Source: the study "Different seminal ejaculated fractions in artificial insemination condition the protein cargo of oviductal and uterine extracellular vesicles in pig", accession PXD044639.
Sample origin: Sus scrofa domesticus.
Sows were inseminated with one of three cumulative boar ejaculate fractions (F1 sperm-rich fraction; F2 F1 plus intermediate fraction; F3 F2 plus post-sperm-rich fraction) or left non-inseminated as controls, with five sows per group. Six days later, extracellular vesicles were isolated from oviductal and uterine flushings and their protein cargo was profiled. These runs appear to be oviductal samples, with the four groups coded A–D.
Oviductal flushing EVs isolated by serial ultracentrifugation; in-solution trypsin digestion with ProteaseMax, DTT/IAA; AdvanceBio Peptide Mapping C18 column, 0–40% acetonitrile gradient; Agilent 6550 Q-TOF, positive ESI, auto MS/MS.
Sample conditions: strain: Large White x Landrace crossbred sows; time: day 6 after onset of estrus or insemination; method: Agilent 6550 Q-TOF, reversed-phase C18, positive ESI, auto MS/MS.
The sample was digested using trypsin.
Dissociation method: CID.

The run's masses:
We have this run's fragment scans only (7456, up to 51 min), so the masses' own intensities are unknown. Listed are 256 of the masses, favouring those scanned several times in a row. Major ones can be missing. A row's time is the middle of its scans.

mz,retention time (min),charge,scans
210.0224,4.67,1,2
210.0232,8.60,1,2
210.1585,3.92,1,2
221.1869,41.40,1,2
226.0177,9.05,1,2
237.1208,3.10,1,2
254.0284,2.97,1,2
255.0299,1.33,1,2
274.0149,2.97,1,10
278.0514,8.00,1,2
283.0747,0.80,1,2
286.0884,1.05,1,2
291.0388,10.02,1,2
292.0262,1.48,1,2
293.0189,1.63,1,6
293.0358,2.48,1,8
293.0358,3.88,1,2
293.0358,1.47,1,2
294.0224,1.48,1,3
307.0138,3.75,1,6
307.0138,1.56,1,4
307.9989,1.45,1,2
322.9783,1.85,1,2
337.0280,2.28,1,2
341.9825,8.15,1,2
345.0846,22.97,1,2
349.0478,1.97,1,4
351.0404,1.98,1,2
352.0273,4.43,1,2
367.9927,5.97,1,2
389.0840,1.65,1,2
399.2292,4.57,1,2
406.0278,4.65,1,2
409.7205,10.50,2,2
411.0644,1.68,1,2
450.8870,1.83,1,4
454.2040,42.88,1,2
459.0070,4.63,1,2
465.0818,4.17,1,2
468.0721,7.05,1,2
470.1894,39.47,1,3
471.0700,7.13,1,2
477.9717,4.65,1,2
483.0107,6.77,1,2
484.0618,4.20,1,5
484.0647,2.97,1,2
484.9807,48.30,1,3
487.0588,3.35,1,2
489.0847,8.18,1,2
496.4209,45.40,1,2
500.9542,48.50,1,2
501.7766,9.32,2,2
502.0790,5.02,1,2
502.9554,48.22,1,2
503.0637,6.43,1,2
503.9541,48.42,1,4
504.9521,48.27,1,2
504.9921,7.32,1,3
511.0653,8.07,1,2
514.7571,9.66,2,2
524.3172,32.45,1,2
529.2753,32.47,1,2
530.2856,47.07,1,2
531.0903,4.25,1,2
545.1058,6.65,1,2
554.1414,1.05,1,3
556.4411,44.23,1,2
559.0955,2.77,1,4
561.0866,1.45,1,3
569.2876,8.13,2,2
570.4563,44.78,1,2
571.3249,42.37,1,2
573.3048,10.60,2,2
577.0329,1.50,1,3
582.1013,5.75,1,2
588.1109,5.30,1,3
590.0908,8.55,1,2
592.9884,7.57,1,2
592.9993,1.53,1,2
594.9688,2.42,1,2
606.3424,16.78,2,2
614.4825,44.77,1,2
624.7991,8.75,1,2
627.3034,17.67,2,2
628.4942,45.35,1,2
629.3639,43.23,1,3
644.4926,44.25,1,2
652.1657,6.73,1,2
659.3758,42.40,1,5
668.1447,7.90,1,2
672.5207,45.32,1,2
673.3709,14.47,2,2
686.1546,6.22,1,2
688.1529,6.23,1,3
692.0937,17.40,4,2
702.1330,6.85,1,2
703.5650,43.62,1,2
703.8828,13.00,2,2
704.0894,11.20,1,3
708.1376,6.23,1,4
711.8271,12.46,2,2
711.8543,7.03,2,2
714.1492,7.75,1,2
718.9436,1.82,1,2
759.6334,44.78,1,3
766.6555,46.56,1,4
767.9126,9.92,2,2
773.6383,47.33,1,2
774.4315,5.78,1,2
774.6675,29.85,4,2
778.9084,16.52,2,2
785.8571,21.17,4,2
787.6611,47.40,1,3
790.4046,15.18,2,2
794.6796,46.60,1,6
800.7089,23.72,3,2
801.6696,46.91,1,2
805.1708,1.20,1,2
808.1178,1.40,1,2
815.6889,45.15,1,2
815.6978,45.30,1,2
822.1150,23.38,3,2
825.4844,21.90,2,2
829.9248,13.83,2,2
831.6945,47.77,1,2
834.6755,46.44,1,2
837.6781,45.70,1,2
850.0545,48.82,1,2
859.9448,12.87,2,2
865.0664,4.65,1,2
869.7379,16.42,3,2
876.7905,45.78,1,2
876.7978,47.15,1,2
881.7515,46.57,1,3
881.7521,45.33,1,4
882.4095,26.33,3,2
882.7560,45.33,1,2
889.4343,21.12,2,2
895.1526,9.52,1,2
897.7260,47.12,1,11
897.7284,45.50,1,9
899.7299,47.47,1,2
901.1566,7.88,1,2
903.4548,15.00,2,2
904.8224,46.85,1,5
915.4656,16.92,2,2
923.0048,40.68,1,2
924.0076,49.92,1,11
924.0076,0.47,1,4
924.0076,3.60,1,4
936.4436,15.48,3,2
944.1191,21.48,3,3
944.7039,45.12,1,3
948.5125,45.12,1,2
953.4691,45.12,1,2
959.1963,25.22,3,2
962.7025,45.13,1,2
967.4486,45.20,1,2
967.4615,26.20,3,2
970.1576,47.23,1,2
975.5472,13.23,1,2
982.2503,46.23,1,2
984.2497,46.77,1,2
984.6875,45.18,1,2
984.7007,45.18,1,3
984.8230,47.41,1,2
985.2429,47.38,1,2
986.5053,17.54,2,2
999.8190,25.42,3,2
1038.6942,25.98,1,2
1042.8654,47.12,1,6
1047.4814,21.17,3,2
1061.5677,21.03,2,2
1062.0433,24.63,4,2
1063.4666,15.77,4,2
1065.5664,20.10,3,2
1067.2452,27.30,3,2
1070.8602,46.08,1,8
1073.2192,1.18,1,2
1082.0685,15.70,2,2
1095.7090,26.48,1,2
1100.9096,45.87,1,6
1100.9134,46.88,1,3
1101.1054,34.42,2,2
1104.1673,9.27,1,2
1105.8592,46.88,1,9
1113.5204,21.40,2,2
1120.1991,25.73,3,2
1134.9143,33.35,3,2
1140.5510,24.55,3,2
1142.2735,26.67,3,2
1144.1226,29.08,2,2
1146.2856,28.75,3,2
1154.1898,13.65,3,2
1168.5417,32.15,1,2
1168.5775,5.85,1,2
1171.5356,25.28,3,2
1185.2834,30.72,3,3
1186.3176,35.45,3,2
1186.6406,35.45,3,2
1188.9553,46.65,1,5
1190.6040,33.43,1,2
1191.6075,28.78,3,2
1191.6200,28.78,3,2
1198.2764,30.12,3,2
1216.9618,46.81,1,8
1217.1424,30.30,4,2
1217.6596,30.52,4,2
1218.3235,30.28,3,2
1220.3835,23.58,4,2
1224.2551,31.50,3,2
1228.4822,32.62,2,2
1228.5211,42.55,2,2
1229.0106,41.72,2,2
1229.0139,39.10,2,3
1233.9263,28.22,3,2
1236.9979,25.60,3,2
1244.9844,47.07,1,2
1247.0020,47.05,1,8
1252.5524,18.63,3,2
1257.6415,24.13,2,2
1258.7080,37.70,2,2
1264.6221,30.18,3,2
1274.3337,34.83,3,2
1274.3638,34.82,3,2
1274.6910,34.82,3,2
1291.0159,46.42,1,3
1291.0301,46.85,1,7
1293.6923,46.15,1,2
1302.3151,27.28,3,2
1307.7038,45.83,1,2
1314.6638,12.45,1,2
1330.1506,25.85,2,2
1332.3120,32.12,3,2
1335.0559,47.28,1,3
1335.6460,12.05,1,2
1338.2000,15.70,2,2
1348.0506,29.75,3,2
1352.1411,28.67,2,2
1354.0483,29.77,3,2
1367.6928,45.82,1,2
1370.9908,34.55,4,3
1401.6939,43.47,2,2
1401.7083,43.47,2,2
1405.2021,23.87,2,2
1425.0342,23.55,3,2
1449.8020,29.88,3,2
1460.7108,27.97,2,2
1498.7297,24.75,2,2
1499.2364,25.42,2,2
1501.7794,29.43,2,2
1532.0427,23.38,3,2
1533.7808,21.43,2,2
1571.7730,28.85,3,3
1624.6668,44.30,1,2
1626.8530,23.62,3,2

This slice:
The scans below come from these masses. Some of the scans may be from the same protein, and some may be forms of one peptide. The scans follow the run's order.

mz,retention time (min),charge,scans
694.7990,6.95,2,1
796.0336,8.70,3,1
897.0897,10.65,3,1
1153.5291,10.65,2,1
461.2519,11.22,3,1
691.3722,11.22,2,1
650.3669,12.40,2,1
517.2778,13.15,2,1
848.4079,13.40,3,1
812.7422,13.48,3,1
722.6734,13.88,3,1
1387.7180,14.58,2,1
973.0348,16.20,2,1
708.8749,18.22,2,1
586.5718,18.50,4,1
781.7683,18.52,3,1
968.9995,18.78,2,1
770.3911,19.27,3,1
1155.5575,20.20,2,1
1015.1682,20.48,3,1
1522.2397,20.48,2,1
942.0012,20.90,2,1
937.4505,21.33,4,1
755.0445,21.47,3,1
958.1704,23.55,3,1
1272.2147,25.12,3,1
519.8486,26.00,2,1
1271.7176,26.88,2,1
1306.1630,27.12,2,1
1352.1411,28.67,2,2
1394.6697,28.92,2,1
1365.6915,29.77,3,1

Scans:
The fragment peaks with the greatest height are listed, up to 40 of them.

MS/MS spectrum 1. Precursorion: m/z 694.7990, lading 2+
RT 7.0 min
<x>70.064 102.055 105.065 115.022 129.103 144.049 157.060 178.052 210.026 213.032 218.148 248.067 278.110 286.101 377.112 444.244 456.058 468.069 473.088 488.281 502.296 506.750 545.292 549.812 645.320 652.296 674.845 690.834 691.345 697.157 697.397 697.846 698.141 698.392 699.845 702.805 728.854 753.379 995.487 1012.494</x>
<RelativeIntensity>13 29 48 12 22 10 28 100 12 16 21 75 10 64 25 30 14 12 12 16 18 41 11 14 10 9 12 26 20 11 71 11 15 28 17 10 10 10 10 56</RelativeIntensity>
Explained peaks:
y2+	218.148
y4+	444.244
y5+	545.292
y10+	1012.494
y10++	506.750
b2+	248.067
b3+	377.112
y1-H2O+	129.103
y7-H2O+	753.379
imm. P	70.064
imm. E	102.055
Suggested sequence: SC[Carbamidomethyl]EPSGPETPEAK (90%)

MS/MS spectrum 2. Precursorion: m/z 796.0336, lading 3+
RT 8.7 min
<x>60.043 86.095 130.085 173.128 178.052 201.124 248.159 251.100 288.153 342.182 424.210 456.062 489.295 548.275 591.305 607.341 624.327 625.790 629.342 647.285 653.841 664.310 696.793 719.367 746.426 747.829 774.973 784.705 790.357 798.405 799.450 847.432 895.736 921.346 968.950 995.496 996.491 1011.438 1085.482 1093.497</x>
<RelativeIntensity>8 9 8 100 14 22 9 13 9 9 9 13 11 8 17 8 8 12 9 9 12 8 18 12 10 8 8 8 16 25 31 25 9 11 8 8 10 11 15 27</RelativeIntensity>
Explained peaks:
y2+	248.159
y5+	591.305
y6+	719.367
y7+	847.432
y7++	424.210
y9++	548.275
y19++	1093.497
b2+	201.124
b3+	288.153
b13++	696.793
y1-NH3+	130.085
a2+	173.128
p-NH3+++	790.357
int SY	251.100
imm. L/I	86.095
Suggested sequence: SISYQTSHSEGNTFQQSQQTK (90%)

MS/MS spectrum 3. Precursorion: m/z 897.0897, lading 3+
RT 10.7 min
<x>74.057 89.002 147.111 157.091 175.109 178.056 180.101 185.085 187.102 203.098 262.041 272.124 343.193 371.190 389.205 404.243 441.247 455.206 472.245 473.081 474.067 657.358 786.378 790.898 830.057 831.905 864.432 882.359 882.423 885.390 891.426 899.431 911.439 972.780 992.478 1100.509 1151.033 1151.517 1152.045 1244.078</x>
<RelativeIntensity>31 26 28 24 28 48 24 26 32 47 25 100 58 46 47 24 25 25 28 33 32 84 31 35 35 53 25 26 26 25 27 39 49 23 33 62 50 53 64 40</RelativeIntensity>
Explained peaks:
y1+	147.111
y3+	404.243
y14++	831.905
y15++	882.423
y17++	992.478
y19++	1100.509
y20++	1151.033
y22++	1244.078
b4+	389.205
b3-H2O+	272.124
b4-H2O+	371.190
b5-H2O+	472.245
a2+	175.109
p-NH3+++	891.426
Suggested sequence: TTSVTSEYGTPHIDHLEQSSDKEK (90%)

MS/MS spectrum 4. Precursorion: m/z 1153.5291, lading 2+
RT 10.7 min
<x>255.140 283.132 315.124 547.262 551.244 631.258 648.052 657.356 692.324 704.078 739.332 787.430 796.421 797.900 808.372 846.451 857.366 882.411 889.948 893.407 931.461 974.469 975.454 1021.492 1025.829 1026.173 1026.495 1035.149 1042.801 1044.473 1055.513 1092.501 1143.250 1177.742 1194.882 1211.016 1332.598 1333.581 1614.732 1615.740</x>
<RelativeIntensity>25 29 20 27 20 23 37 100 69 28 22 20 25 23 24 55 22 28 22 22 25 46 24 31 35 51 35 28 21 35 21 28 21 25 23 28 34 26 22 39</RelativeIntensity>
Explained peaks:
y13+	1332.598
y16+	1614.732
b6+	692.324
b9+	974.469
y16+ M+1	1615.740
Suggested sequence: TGQEYIPGQPPSSQSSDSSPTR (60%)

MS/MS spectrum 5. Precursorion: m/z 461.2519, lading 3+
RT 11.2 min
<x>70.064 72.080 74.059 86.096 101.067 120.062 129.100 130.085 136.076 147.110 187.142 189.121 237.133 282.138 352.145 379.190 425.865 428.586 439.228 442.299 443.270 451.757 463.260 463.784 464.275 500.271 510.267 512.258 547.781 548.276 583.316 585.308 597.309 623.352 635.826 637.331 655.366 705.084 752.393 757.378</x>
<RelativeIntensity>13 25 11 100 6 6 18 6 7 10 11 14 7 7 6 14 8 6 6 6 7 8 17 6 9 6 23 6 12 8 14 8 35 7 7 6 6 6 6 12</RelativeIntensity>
Explained peaks:
y2+	189.121
b2+	237.133
b6+	637.331
b9++	512.258
b10++	547.781
b11++	597.309
b8-NH3++	439.228
imm. V	72.080
imm. L/I	86.096
Suggested sequence: VHLSAEEKEAVLG (65%)

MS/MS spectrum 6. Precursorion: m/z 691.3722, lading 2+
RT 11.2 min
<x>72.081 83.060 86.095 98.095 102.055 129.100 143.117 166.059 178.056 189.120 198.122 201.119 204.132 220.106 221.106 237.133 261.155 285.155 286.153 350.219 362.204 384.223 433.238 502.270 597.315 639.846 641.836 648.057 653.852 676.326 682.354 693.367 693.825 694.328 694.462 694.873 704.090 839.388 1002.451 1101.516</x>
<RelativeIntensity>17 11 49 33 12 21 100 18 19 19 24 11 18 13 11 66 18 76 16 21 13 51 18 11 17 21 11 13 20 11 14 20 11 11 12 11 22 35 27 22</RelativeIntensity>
Explained peaks:
y2+	189.120
y12++	641.836
b2+	237.133
b3+	350.219
b11++	597.315
b12++	653.852
p-H2O++	682.354
imm. V	72.081
imm. L/I	86.095
imm. E	102.055
Suggested sequence: VHLSAEEKEAVLG (65%)

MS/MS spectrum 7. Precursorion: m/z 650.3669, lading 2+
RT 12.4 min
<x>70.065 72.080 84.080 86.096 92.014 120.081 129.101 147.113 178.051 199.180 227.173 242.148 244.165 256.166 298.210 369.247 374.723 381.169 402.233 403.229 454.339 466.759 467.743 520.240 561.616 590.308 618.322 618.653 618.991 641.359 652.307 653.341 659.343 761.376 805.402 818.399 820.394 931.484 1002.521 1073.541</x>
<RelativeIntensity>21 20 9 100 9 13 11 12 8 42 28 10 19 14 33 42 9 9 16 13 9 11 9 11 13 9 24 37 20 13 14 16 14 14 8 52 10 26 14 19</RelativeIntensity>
Explained peaks:
y1+	147.113
y4+	402.233
y6+	590.308
y8+	761.376
y9+	818.399
y10+	931.484
y11+	1002.521
y12+	1073.541
b2+	227.173
b3+	298.210
b4+	369.247
y1-H2O+	129.101
a2+	199.180
p-H2O++	641.359
int ALG	242.148
int LAA	256.166
imm. P	70.065
imm. K-NH3	84.080
imm. L/I	86.096
Suggested sequence: LLAALGGNTSPSAK (99%)

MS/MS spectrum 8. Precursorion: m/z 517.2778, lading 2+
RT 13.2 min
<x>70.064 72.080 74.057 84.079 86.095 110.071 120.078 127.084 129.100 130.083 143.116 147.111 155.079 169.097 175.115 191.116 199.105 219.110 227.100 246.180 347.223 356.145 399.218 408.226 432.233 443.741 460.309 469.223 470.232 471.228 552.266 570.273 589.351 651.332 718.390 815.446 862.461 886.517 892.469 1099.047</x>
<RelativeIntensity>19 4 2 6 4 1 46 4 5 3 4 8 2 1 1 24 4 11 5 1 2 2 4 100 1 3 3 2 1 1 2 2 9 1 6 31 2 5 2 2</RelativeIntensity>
Explained peaks:
y1+	147.111
y2+	246.180
y3+	347.223
y4+	460.309
y5+	589.351
y6+	718.390
y7+	815.446
y7++	408.226
y8++	443.741
b2+	219.110
y1-H2O+	129.100
y1-NH3+	130.083
y7-H2O++	399.218
a2+	191.116
int AP	169.097
int PE-CO	199.105
int PE	227.100
int PEE	356.145
int PEEL	469.223
int PEELT	570.273
imm. P	70.064
imm. V	72.080
imm. K-NH3	84.079
imm. L/I	86.095
imm. F	120.078
Suggested sequence: FAPEELTVK (99%)

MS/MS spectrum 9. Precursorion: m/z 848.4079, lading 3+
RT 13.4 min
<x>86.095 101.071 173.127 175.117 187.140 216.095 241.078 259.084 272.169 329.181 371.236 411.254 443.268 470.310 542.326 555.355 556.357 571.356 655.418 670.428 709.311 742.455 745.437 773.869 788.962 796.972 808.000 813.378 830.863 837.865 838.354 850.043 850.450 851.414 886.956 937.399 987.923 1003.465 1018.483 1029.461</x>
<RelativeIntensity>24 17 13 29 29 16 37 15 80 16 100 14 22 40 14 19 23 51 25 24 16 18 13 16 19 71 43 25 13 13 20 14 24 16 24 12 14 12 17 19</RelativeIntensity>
Explained peaks:
y1+	175.117
y2+	272.169
y3+	371.236
y4+	470.310
y5+	571.356
y6+	670.428
b14++	837.865
b16++	937.399
y14-H2O++	813.378
int QVT	329.181
imm. L/I	86.095
imm. Q	101.071
Suggested sequence: LTDVERGEEEEEEEAQVTVVPR (90%)

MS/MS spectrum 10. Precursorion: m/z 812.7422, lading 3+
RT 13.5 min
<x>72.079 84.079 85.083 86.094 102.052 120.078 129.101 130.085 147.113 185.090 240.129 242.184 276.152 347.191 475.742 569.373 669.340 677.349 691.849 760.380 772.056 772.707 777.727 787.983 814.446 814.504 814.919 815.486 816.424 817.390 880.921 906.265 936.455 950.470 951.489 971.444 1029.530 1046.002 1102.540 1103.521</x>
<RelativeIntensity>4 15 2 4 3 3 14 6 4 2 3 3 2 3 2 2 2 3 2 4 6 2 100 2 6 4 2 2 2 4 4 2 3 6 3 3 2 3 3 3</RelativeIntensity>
Explained peaks:
y1+	147.113
y2+	276.152
y3+	347.191
y8+	950.470
y8++	475.742
b2+	242.184
y1-H2O+	129.101
y1-NH3+	130.085
imm. K-NH3	84.079
imm. L/I	86.094
imm. K-NH3 M+1	85.083
Suggested sequence: KLDTLQNENEM[Carbamidomethyl]LPTYEIAEK (30%)

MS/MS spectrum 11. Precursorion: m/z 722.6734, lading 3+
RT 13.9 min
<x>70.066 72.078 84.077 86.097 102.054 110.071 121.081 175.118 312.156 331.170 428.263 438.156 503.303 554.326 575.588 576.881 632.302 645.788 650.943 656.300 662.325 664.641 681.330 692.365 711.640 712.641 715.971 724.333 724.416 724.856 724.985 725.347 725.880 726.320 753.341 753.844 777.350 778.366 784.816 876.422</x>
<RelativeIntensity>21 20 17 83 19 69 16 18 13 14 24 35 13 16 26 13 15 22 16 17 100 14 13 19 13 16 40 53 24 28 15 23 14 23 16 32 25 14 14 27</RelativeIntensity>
Explained peaks:
y1+	175.118
y5+	662.325
y6+	777.350
y7+	876.422
b10++	645.788
b3-H2O+	312.156
imm. P	70.066
imm. V	72.078
imm. L/I	86.097
imm. E	102.054
imm. H	110.071
Suggested sequence: LSELHC[Carbamidomethyl]DQLH[Carbamidomethyl]VDPENFR (20%) or LSELH[Carbamidomethyl]C[Carbamidomethyl]DQLHVDPENFR (15%)
The doubt is over which residue is modified.

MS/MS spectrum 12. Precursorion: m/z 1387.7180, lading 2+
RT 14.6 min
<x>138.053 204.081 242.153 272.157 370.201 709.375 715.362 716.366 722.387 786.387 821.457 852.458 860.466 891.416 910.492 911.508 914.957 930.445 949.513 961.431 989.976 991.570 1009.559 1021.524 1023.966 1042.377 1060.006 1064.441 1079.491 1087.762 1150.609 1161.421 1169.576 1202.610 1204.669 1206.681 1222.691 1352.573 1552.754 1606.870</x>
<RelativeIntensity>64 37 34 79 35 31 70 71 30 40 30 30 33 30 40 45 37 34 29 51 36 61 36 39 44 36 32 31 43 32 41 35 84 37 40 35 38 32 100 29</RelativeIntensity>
Explained peaks:
y7+	715.362
y8+	786.387
y10+	930.445
y13+	1169.576
y18+	1552.754
y29++	1202.610
b3+	272.157
b11+	910.492
b12+	1009.559
b15+	1222.691
b9-H2O+	722.387
b10-H2O+	821.457
b12-H2O+	991.570
b15-H2O+	1204.669
Suggested sequence: LASVPSGGAVAVAAAPGSAAPAAGSAPAAAEEK (90%)

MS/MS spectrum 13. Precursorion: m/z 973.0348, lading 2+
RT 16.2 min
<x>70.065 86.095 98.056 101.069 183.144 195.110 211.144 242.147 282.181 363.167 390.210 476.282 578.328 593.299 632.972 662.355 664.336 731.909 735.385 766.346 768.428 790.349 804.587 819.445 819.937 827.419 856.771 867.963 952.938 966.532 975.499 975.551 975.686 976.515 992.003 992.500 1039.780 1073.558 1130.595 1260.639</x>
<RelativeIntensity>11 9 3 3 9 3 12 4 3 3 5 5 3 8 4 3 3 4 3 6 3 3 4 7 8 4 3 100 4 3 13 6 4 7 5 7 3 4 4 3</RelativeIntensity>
Explained peaks:
y5+	593.299
y6+	664.336
y7+	735.385
y10+	976.515
y11+	1073.558
y12+	1130.595
y17++	819.445
y18++	867.963
b2+	211.144
int PAI	282.181
imm. P	70.065
imm. L/I	86.095
Suggested sequence: PLPPPAIEGPAAVAAPAYSR (90%)

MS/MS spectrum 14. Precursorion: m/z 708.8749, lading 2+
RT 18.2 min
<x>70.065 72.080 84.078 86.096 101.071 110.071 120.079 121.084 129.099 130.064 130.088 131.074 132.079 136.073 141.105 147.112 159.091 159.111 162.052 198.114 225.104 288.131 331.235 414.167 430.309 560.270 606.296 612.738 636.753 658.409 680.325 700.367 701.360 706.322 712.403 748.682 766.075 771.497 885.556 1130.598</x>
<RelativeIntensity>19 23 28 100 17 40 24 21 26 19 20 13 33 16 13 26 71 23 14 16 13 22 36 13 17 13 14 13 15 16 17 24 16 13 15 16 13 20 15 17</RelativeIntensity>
Explained peaks:
y1+	147.112
y3+	331.235
y4+	430.309
y6+	658.409
y7+	771.497
y8+	885.556
b2+	288.131
y1-NH3+	130.088
p-NH3++	700.367
imm. V	72.080
imm. L/I	86.096
imm. W	159.091
Suggested sequence: WTDENIDLVALK (99%)

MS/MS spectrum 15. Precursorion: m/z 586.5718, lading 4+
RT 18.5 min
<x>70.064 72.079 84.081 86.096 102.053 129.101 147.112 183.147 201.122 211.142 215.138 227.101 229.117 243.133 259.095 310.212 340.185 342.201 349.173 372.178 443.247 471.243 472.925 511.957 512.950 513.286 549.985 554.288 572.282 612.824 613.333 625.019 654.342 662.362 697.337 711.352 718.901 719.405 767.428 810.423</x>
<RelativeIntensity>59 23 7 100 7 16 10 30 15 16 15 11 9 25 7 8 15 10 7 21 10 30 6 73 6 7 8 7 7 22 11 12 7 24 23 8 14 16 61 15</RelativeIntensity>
Explained peaks:
y1+	147.112
y5+	654.342
y10++	612.824
y11++	662.362
y12++	718.901
y13++	767.428
y13+++	511.957
y16+++	625.019
b2+	243.133
b3+	372.178
b4+	471.243
b6+	697.337
b7+	810.423
y1-H2O+	129.101
y9-H2O++	554.288
a2+	215.138
a4+	443.247
int LP-CO	183.147
int EV-CO	201.122
int LP	211.142
int PE	227.101
int EV	229.117
int PLV	310.212
int PEL	340.185
imm. P	70.064
imm. V	72.079
imm. K-NH3	84.081
imm. L/I	86.096
y12++ M+1	719.405
Suggested sequence: IEEVPELPLVVEDKVESYKK (99%)

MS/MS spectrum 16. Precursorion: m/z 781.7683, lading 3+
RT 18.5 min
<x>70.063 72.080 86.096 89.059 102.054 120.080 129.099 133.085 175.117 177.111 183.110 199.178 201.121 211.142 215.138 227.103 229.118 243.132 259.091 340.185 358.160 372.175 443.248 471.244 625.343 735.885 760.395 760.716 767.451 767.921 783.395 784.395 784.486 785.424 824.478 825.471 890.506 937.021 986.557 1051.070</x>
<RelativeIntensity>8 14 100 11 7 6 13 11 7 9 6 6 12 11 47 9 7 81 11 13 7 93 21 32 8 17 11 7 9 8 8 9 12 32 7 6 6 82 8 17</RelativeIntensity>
Same neutral mass as scan 15, in a different charge state and at about the same time. The peaks in common include that scan's b2+, b3+ and b4+.
Explained peaks:
y16++	937.021
y17++	986.557
y18++	1051.070
b2+	243.132
b3+	372.175
b4+	471.244
a2+	215.138
a4+	443.248
int EV-CO	201.121
int LP	211.142
int PE	227.103
int EV	229.118
int EE	259.091
int PEL	340.185
int EEV	358.160
imm. P	70.063
imm. V	72.080
imm. L/I	86.096
imm. E	102.054
Suggested sequence: IEEVPELPLVVEDKVESYKK (60%)

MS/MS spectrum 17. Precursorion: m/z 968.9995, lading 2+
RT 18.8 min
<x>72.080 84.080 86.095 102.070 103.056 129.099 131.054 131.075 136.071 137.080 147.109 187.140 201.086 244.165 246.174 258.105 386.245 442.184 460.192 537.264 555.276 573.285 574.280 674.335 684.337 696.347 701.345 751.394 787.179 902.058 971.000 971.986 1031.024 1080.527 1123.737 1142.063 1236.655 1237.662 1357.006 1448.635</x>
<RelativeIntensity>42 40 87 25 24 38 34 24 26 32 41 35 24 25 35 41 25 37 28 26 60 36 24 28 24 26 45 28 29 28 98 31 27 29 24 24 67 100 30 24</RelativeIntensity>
Explained peaks:
y11+	1236.655
b3+	258.105
b6+	573.285
b7+	701.345
b5-H2O+	442.184
b6-H2O+	555.276
imm. V	72.080
imm. K-NH3	84.080
imm. L/I	86.095
y11+ M+1	1237.662
Suggested sequence: DAATTLQPYFTPNGLVTK (60%)

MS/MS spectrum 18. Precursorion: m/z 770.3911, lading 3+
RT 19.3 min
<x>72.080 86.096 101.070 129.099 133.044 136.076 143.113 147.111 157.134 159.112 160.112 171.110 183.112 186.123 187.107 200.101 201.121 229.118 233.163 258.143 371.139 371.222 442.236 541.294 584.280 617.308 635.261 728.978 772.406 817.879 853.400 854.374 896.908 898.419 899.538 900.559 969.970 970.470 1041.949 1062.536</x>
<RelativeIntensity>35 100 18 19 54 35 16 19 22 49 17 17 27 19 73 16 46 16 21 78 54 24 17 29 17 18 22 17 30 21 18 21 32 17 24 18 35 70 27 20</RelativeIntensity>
Explained peaks:
y1+	147.111
y7+	772.406
y18++	969.970
b2+	187.107
b3+	258.143
b4+	371.222
y2-H2O+	186.123
a2+	159.112
imm. V	72.080
imm. L/I	86.096
imm. Q	101.070
imm. C(cam)	133.044
imm. Y	136.076
y18++ M+1	970.470
Suggested sequence: SVAIGIDLGTTYSC[Carbamidomethyl]VGVFQHGK (60%)

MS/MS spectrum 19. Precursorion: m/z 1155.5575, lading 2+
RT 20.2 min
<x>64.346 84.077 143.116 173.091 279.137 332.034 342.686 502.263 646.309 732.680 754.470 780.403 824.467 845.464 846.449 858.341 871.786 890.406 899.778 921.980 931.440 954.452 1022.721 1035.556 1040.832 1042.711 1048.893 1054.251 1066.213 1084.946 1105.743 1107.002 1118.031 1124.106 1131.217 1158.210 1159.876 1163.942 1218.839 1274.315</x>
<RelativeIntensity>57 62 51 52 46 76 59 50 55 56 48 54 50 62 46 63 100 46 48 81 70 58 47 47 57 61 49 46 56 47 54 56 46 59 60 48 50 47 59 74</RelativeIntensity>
Explained peaks:
y5+	646.309
y8+	931.440
Suggested sequence: STQALEYC[Carbamidomethyl]AELLGLDQDDLR (60%) or PC[Carbamidomethyl]VTVC[Carbamidomethyl]TGVSAGM[Oxidation]SGRLLLC[Carbamidomethyl]R (10%)
Another sequence also explains some of the peaks.

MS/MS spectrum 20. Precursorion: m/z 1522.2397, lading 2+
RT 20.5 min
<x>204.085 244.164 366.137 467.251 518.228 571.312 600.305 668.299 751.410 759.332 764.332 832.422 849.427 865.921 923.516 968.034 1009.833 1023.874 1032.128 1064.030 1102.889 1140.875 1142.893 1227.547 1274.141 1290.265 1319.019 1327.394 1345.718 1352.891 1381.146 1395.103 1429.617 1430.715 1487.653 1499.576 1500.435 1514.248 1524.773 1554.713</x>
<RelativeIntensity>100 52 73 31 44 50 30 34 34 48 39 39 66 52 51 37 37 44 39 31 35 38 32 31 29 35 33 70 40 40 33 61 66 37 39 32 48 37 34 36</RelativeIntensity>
Explained peaks:
y2+	244.164
y6+	571.312
y9+	832.422
b6+	759.332
Suggested sequence: ELEQVC[Carbamidomethyl]NPIISGLYQGAGGPGAGGFGAQAPK (60%)

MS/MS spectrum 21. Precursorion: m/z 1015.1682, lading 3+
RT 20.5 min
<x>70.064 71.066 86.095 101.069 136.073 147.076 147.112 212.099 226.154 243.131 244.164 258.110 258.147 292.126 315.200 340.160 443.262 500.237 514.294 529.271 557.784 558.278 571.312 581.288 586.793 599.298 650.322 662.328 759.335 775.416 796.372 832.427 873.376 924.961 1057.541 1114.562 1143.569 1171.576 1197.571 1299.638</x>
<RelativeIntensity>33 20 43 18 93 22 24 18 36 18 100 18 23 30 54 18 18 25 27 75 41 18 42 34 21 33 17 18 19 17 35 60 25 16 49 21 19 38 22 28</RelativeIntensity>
Explained peaks:
y1+	147.112
y2+	244.164
y3+	315.200
y4+	443.262
y5+	514.294
y6+	571.312
y8+	775.416
y9+	832.427
y12+	1057.541
y12++	529.271
y13+	1114.562
y13++	557.784
y14+	1171.576
y16+	1299.638
y16++	650.322
b2+	243.131
b4+	500.237
b5+	599.298
b6+	759.335
b7+	873.376
y2-H2O+	226.154
b5-H2O+	581.288
int YQ	292.126
int PGAGG	340.160
imm. P	70.064
imm. L/I	86.095
Suggested sequence: ELEQVC[Carbamidomethyl]NPIISGLYQGAGGPGAGGFGAQAPK (99%)

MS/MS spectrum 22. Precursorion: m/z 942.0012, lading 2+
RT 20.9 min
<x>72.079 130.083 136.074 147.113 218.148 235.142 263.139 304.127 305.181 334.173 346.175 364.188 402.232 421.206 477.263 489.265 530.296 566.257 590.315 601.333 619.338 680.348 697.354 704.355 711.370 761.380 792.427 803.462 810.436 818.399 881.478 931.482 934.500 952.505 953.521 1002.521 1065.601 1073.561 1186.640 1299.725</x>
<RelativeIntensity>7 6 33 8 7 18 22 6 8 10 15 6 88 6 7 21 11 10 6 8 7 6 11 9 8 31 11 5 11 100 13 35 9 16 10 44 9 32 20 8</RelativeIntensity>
Relative to scan 7, the neutral mass is about 583.27 Da heavier. Shared peaks include that scan's y1+, y4+, y6+, y8+, y9+, y10+, y11+ and y12+. Shifted by that mass: scan 7's b2+ to 810.436 (b7+ here), b3+ to 881.478 (b8+ here), b4+ to 952.505 (b9+ here).
Explained peaks:
y1+	147.113
y2+	218.148
y3+	305.181
y4+	402.232
y5+	489.265
y6+	590.315
y7+	704.355
y8+	761.380
y9+	818.399
y10+	931.482
y11+	1002.521
y12+	1073.561
y13+	1186.640
y14+	1299.725
b2+	263.139
b3+	334.173
b4+	421.206
b6+	697.354
b7+	810.436
b8+	881.478
b9+	952.505
b10+	1065.601
b5-H2O+	566.257
b7-H2O+	792.427
b9-H2O+	934.500
a2+	235.142
int SYL-H2O	346.175
int SYL	364.188
imm. V	72.079
imm. Y	136.074
Suggested sequence: YVASYLLAALGGNTSPSAK (99%)

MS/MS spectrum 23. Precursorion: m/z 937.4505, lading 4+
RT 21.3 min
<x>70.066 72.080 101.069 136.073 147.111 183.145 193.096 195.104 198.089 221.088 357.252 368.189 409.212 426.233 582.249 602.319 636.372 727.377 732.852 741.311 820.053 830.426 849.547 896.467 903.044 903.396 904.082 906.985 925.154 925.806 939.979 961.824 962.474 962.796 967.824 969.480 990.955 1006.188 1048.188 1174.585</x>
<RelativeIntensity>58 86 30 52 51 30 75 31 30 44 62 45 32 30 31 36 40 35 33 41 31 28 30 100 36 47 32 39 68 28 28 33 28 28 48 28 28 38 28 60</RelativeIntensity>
Explained peaks:
y1+	147.111
y3+	357.252
b2+	221.088
b6+	741.311
a2+	193.096
int LQSP	426.233
imm. P	70.066
imm. V	72.080
imm. Y	136.073
Suggested sequence: GYEDYLQSPLQGPLMDNLESQTYEVFEKDPIK (60%)

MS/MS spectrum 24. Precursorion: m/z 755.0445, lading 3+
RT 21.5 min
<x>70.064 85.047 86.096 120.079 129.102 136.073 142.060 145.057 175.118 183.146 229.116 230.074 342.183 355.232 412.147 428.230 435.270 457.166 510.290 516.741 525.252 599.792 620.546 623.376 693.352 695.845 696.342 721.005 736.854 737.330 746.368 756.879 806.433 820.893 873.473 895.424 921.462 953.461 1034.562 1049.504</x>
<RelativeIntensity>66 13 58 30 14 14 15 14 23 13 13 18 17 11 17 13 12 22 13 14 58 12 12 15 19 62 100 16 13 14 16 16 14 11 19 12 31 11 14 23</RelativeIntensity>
Explained peaks:
y1+	175.118
y7+	895.424
y9+	1049.504
y9++	525.252
y12++	695.845
y14++	820.893
b2+	229.116
b5+	510.290
b6+	623.376
b8+	873.473
y9-NH3++	516.741
int PPF	342.183
imm. P	70.064
imm. L/I	86.096
imm. F	120.079
imm. Y	136.073
y12++ M+1	696.342
Suggested sequence: LDAPIISYPPFPGNESNYLR (90%)

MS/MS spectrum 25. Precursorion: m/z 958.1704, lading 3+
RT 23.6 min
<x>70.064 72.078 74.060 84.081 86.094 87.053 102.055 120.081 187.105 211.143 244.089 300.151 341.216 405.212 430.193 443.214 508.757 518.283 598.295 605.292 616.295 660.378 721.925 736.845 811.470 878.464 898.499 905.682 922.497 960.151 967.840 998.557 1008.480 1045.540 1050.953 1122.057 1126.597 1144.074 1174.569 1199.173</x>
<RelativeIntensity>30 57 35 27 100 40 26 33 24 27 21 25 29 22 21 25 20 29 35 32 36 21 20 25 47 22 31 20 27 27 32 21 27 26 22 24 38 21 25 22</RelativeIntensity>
Explained peaks:
y1++	74.060
y5+	518.283
y8+	811.470
y9+	898.499
y11+	1126.597
b5+	616.295
y2-NH3+	187.105
b5-H2O+	598.295
a1+	102.055
imm. P	70.064
imm. K-NH3	84.081
imm. L/I	86.094
imm. F	120.081
Suggested sequence: EPLFEPVTSLDSFGNLEVSPPVTVNGK (60%)

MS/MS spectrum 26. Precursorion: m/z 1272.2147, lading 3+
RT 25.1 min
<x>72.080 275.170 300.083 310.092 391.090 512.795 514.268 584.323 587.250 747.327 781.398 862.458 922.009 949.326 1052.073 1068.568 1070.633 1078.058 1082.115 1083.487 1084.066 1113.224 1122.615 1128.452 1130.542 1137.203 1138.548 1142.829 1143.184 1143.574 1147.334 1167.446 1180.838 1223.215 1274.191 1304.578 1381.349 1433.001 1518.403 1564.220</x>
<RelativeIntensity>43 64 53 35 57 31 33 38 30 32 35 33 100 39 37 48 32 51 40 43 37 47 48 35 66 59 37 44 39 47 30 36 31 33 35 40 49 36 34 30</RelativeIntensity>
Explained peaks:
y2+	275.170
y9++	512.795
b3+	391.090
imm. V	72.080
Suggested sequence: DC[Carbamidomethyl]DPTTGETDDEGYEDEYVLEDLEVTIADHIQK (60%)

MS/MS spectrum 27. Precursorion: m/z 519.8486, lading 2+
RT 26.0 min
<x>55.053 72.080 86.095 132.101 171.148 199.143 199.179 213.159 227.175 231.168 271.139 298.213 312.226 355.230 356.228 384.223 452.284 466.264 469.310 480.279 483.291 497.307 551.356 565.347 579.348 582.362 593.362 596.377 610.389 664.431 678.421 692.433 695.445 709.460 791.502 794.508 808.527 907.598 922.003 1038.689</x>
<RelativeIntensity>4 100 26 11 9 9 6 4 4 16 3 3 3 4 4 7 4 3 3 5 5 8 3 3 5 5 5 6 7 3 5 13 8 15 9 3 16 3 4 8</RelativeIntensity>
Explained peaks:
y1+	132.101
y2+	231.168
b2+	227.175
b5+	497.307
b6+	610.389
b7+	709.460
b8+	808.527
b9+	907.598
y2-H2O+	213.159
y3-H2O+	312.226
b5-NH3+	480.279
b6-NH3+	593.362
b7-NH3+	692.433
b8-NH3+	791.502
a2+	199.179
a5+	469.310
p+	1038.689
int VV-CO	171.148
int VV	199.143
int GNV	271.139
int VVV	298.213
int LGNV	384.223
imm. V	72.080
imm. L/I	86.095
Suggested sequence: LLGNVIVVVL (80%) or LLGNVLVVVL (15%)
The I/L forms fit the peaks equally well.

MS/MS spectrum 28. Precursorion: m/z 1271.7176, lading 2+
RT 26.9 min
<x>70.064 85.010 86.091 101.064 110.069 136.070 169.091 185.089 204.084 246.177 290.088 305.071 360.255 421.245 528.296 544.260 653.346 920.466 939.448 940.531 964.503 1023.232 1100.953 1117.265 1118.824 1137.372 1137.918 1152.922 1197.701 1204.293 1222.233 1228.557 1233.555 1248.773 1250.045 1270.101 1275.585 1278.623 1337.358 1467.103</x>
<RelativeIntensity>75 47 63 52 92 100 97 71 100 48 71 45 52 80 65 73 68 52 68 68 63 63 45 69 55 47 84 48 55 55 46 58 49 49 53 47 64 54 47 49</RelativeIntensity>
Explained peaks:
y2+	246.177
b4+	421.245
b9+	964.503
imm. P	70.064
imm. H	110.069
Suggested sequence: [Gln->pyro-Glu]-QIPVLQTNSGPSLTGLTTIAAHLVK (60%)

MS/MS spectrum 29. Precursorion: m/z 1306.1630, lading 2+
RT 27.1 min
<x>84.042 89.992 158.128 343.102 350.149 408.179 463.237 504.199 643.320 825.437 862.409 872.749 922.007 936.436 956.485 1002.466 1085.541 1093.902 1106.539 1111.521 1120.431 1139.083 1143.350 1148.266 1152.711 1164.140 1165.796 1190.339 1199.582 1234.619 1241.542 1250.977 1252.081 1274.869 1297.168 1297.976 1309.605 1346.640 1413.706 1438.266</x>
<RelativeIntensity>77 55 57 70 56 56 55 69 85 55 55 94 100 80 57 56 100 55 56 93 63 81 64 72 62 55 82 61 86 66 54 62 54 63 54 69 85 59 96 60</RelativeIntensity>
Explained peaks:
y7+	862.409
y12+	1413.706
b9+	956.485
b10+	1085.541
p-H2O++	1297.168
Suggested sequence: EALAQC[Carbamidomethyl]VLAEIPQQVVGYFNAYK (60%)

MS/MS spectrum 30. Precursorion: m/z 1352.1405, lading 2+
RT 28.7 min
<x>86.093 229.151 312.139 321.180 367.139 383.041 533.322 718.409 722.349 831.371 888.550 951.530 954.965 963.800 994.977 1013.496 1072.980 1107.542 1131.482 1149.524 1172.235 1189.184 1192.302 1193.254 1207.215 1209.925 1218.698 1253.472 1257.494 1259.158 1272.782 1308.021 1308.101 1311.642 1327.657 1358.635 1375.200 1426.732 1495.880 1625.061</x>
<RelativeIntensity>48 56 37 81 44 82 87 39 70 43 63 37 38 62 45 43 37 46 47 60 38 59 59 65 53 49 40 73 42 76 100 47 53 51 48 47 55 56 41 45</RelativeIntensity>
Explained peaks:
y3+	321.180
y5+	533.322
y7+	718.409
b10+	1149.524
Suggested sequence: TIELSDDDFLGEFEC[Carbamidomethyl]TLGQIVSSK (60%)

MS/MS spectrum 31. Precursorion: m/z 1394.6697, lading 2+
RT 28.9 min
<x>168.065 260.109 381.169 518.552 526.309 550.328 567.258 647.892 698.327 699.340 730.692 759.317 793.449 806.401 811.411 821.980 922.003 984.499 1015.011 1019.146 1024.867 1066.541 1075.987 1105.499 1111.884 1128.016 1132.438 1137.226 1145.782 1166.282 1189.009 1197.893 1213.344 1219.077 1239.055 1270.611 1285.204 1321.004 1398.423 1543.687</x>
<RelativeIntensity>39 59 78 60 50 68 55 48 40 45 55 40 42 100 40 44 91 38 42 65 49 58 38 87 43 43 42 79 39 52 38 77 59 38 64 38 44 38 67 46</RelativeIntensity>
Explained peaks:
y4+	550.328
b7+	698.327
b8+	811.411
b15-NH3+	1543.687
Suggested sequence: [Gln->pyro-Glu]-QTSVADLLASFNDQSTSDYLVVYLR (60%)

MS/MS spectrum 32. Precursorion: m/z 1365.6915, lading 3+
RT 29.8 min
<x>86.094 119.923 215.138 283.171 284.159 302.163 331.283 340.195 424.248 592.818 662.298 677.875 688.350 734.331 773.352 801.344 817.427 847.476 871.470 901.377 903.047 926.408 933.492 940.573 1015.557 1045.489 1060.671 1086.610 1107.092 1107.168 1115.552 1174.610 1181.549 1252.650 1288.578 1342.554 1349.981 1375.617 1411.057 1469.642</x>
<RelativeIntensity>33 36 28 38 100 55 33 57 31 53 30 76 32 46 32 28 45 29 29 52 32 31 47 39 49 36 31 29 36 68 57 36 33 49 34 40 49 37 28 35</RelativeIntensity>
Explained peaks:
y7++	340.195
y9+	847.476
y9++	424.248
y11+	1015.557
y12+	1086.610
imm. L/I	86.094
Suggested sequence: RESPHPPLPSRHTTM[Oxidation]DDAPLPAPQVPAPAPAPAPPAAAPR (55%)

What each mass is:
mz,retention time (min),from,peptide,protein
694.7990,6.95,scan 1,SC[Carbamidomethyl]EPSGPETPEAK,Bifunctional glutamate/proline--tRNA ligase (A0A480K0L8)
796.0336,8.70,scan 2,SISYQTSHSEGNTFQQSQQTK,RSPH4A
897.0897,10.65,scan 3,TTSVTSEYGTPHIDHLEQSSDKEK,RSPH4A
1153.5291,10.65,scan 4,TGQEYIPGQPPSSQSSDSSPTR (uncertain),"Bifunctional glutamate/proline--tRNA ligase (A0A480K0L8), if the peptide is right"
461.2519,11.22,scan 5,VHLSAEEKEAVLG (uncertain),"HBB (or a close relative), if the peptide is right"
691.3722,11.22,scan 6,VHLSAEEKEAVLG (uncertain),"HBB (or a close relative), if the peptide is right"
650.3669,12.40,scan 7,LLAALGGNTSPSAK,Large ribosomal subunit protein P2 (A0A480VEA4)
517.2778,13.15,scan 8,FAPEELTVK,HSPB1
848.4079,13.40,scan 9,LTDVERGEEEEEEEAQVTVVPR,Radial spoke head 1 homolog (A0A480ZZF7)
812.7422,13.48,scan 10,KLDTLQNENEM[Carbamidomethyl]LPTYEIAEK (only a guess),"RSPH4A, if the peptide is right"
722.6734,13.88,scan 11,LSELHC[Carbamidomethyl]DQLH[Carbamidomethyl]VDPENFR (only a guess),"HBB (or a close relative), if the peptide is right"
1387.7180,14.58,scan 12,LASVPSGGAVAVAAAPGSAAPAAGSAPAAAEEK,Large ribosomal subunit protein P2 (A0A480VEA4)
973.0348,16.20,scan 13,PLPPPAIEGPAAVAAPAYSR,HSPB1
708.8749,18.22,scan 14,WTDENIDLVALK,DYNC1H1
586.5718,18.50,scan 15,IEEVPELPLVVEDKVESYKK,RPL4
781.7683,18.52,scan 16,IEEVPELPLVVEDKVESYKK (uncertain),"RPL4, if the peptide is right"
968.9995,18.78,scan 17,DAATTLQPYFTPNGLVTK (uncertain),"DYNC1H1, if the peptide is right"
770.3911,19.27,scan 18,SVAIGIDLGTTYSC[Carbamidomethyl]VGVFQHGK (uncertain),"HSPA1B (or a close relative), if the peptide is right"
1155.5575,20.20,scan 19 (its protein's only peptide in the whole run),STQALEYC[Carbamidomethyl]AELLGLDQDDLR (uncertain),"MYO6, if the peptide is right (rests on one peptide)"
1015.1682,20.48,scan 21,ELEQVC[Carbamidomethyl]NPIISGLYQGAGGPGAGGFGAQAPK,HSPA1B
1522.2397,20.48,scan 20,ELEQVC[Carbamidomethyl]NPIISGLYQGAGGPGAGGFGAQAPK (uncertain),"HSPA1B, if the peptide is right"
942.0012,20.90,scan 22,YVASYLLAALGGNTSPSAK,Large ribosomal subunit protein P2 (A0A480VEA4)
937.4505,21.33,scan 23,GYEDYLQSPLQGPLMDNLESQTYEVFEKDPIK (uncertain),"RBM23, if the peptide is right"
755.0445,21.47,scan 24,LDAPIISYPPFPGNESNYLR,RSPH4A
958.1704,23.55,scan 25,EPLFEPVTSLDSFGNLEVSPPVTVNGK (uncertain),"Protein-arginine deiminase (A0A8D1EJ03), if the peptide is right"
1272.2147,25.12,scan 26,DC[Carbamidomethyl]DPTTGETDDEGYEDEYVLEDLEVTIADHIQK (uncertain),"Coatomer subunit gamma (A0A8D0RMQ5), if the peptide is right"
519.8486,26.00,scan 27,LLGNVIVVVL (I or L uncertain),HBB (or a close relative)
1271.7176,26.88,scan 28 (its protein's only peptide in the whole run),[Gln->pyro-Glu]-QIPVLQTNSGPSLTGLTTIAAHLVK (uncertain),"Eukaryotic translation elongation factor 1 epsilon 1 (A0A8D1ELH6), if the peptide is right (rests on one peptide)"
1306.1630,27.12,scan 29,EALAQC[Carbamidomethyl]VLAEIPQQVVGYFNAYK (uncertain),"WWP1, if the peptide is right"
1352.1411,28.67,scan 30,TIELSDDDFLGEFEC[Carbamidomethyl]TLGQIVSSK (uncertain),"WWP1, if the peptide is right"
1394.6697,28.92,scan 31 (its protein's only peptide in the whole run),[Gln->pyro-Glu]-QTSVADLLASFNDQSTSDYLVVYLR (uncertain),"OTUB1, if the peptide is right (rests on one peptide)"
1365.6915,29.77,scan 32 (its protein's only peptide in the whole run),RESPHPPLPSRHTTM[Oxidation]DDAPLPAPQVPAPAPAPAPPAAAPR (uncertain),"FIZ1, if the peptide is right (rests on one peptide)"

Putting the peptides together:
- Scans 2, 3 and 24: 3 peptides of Radial spoke head component 4A (RSPH4A, I3L7G2). These scans cover residues 125-169 and 478-497 of its 733 residues. Scan 10 may belong here too.
- Scans 7, 12 and 22: 3 peptides of Large ribosomal subunit protein P2 (A0A480VEA4). These scans cover residues 82-100 and 141-173 of its 194 residues.
- Scans 8 and 13: 2 peptides of Heat shock protein beta-1 (HSPB1, Q5S1U1). These scans cover residues 58-77 and 106-114 of its 207 residues.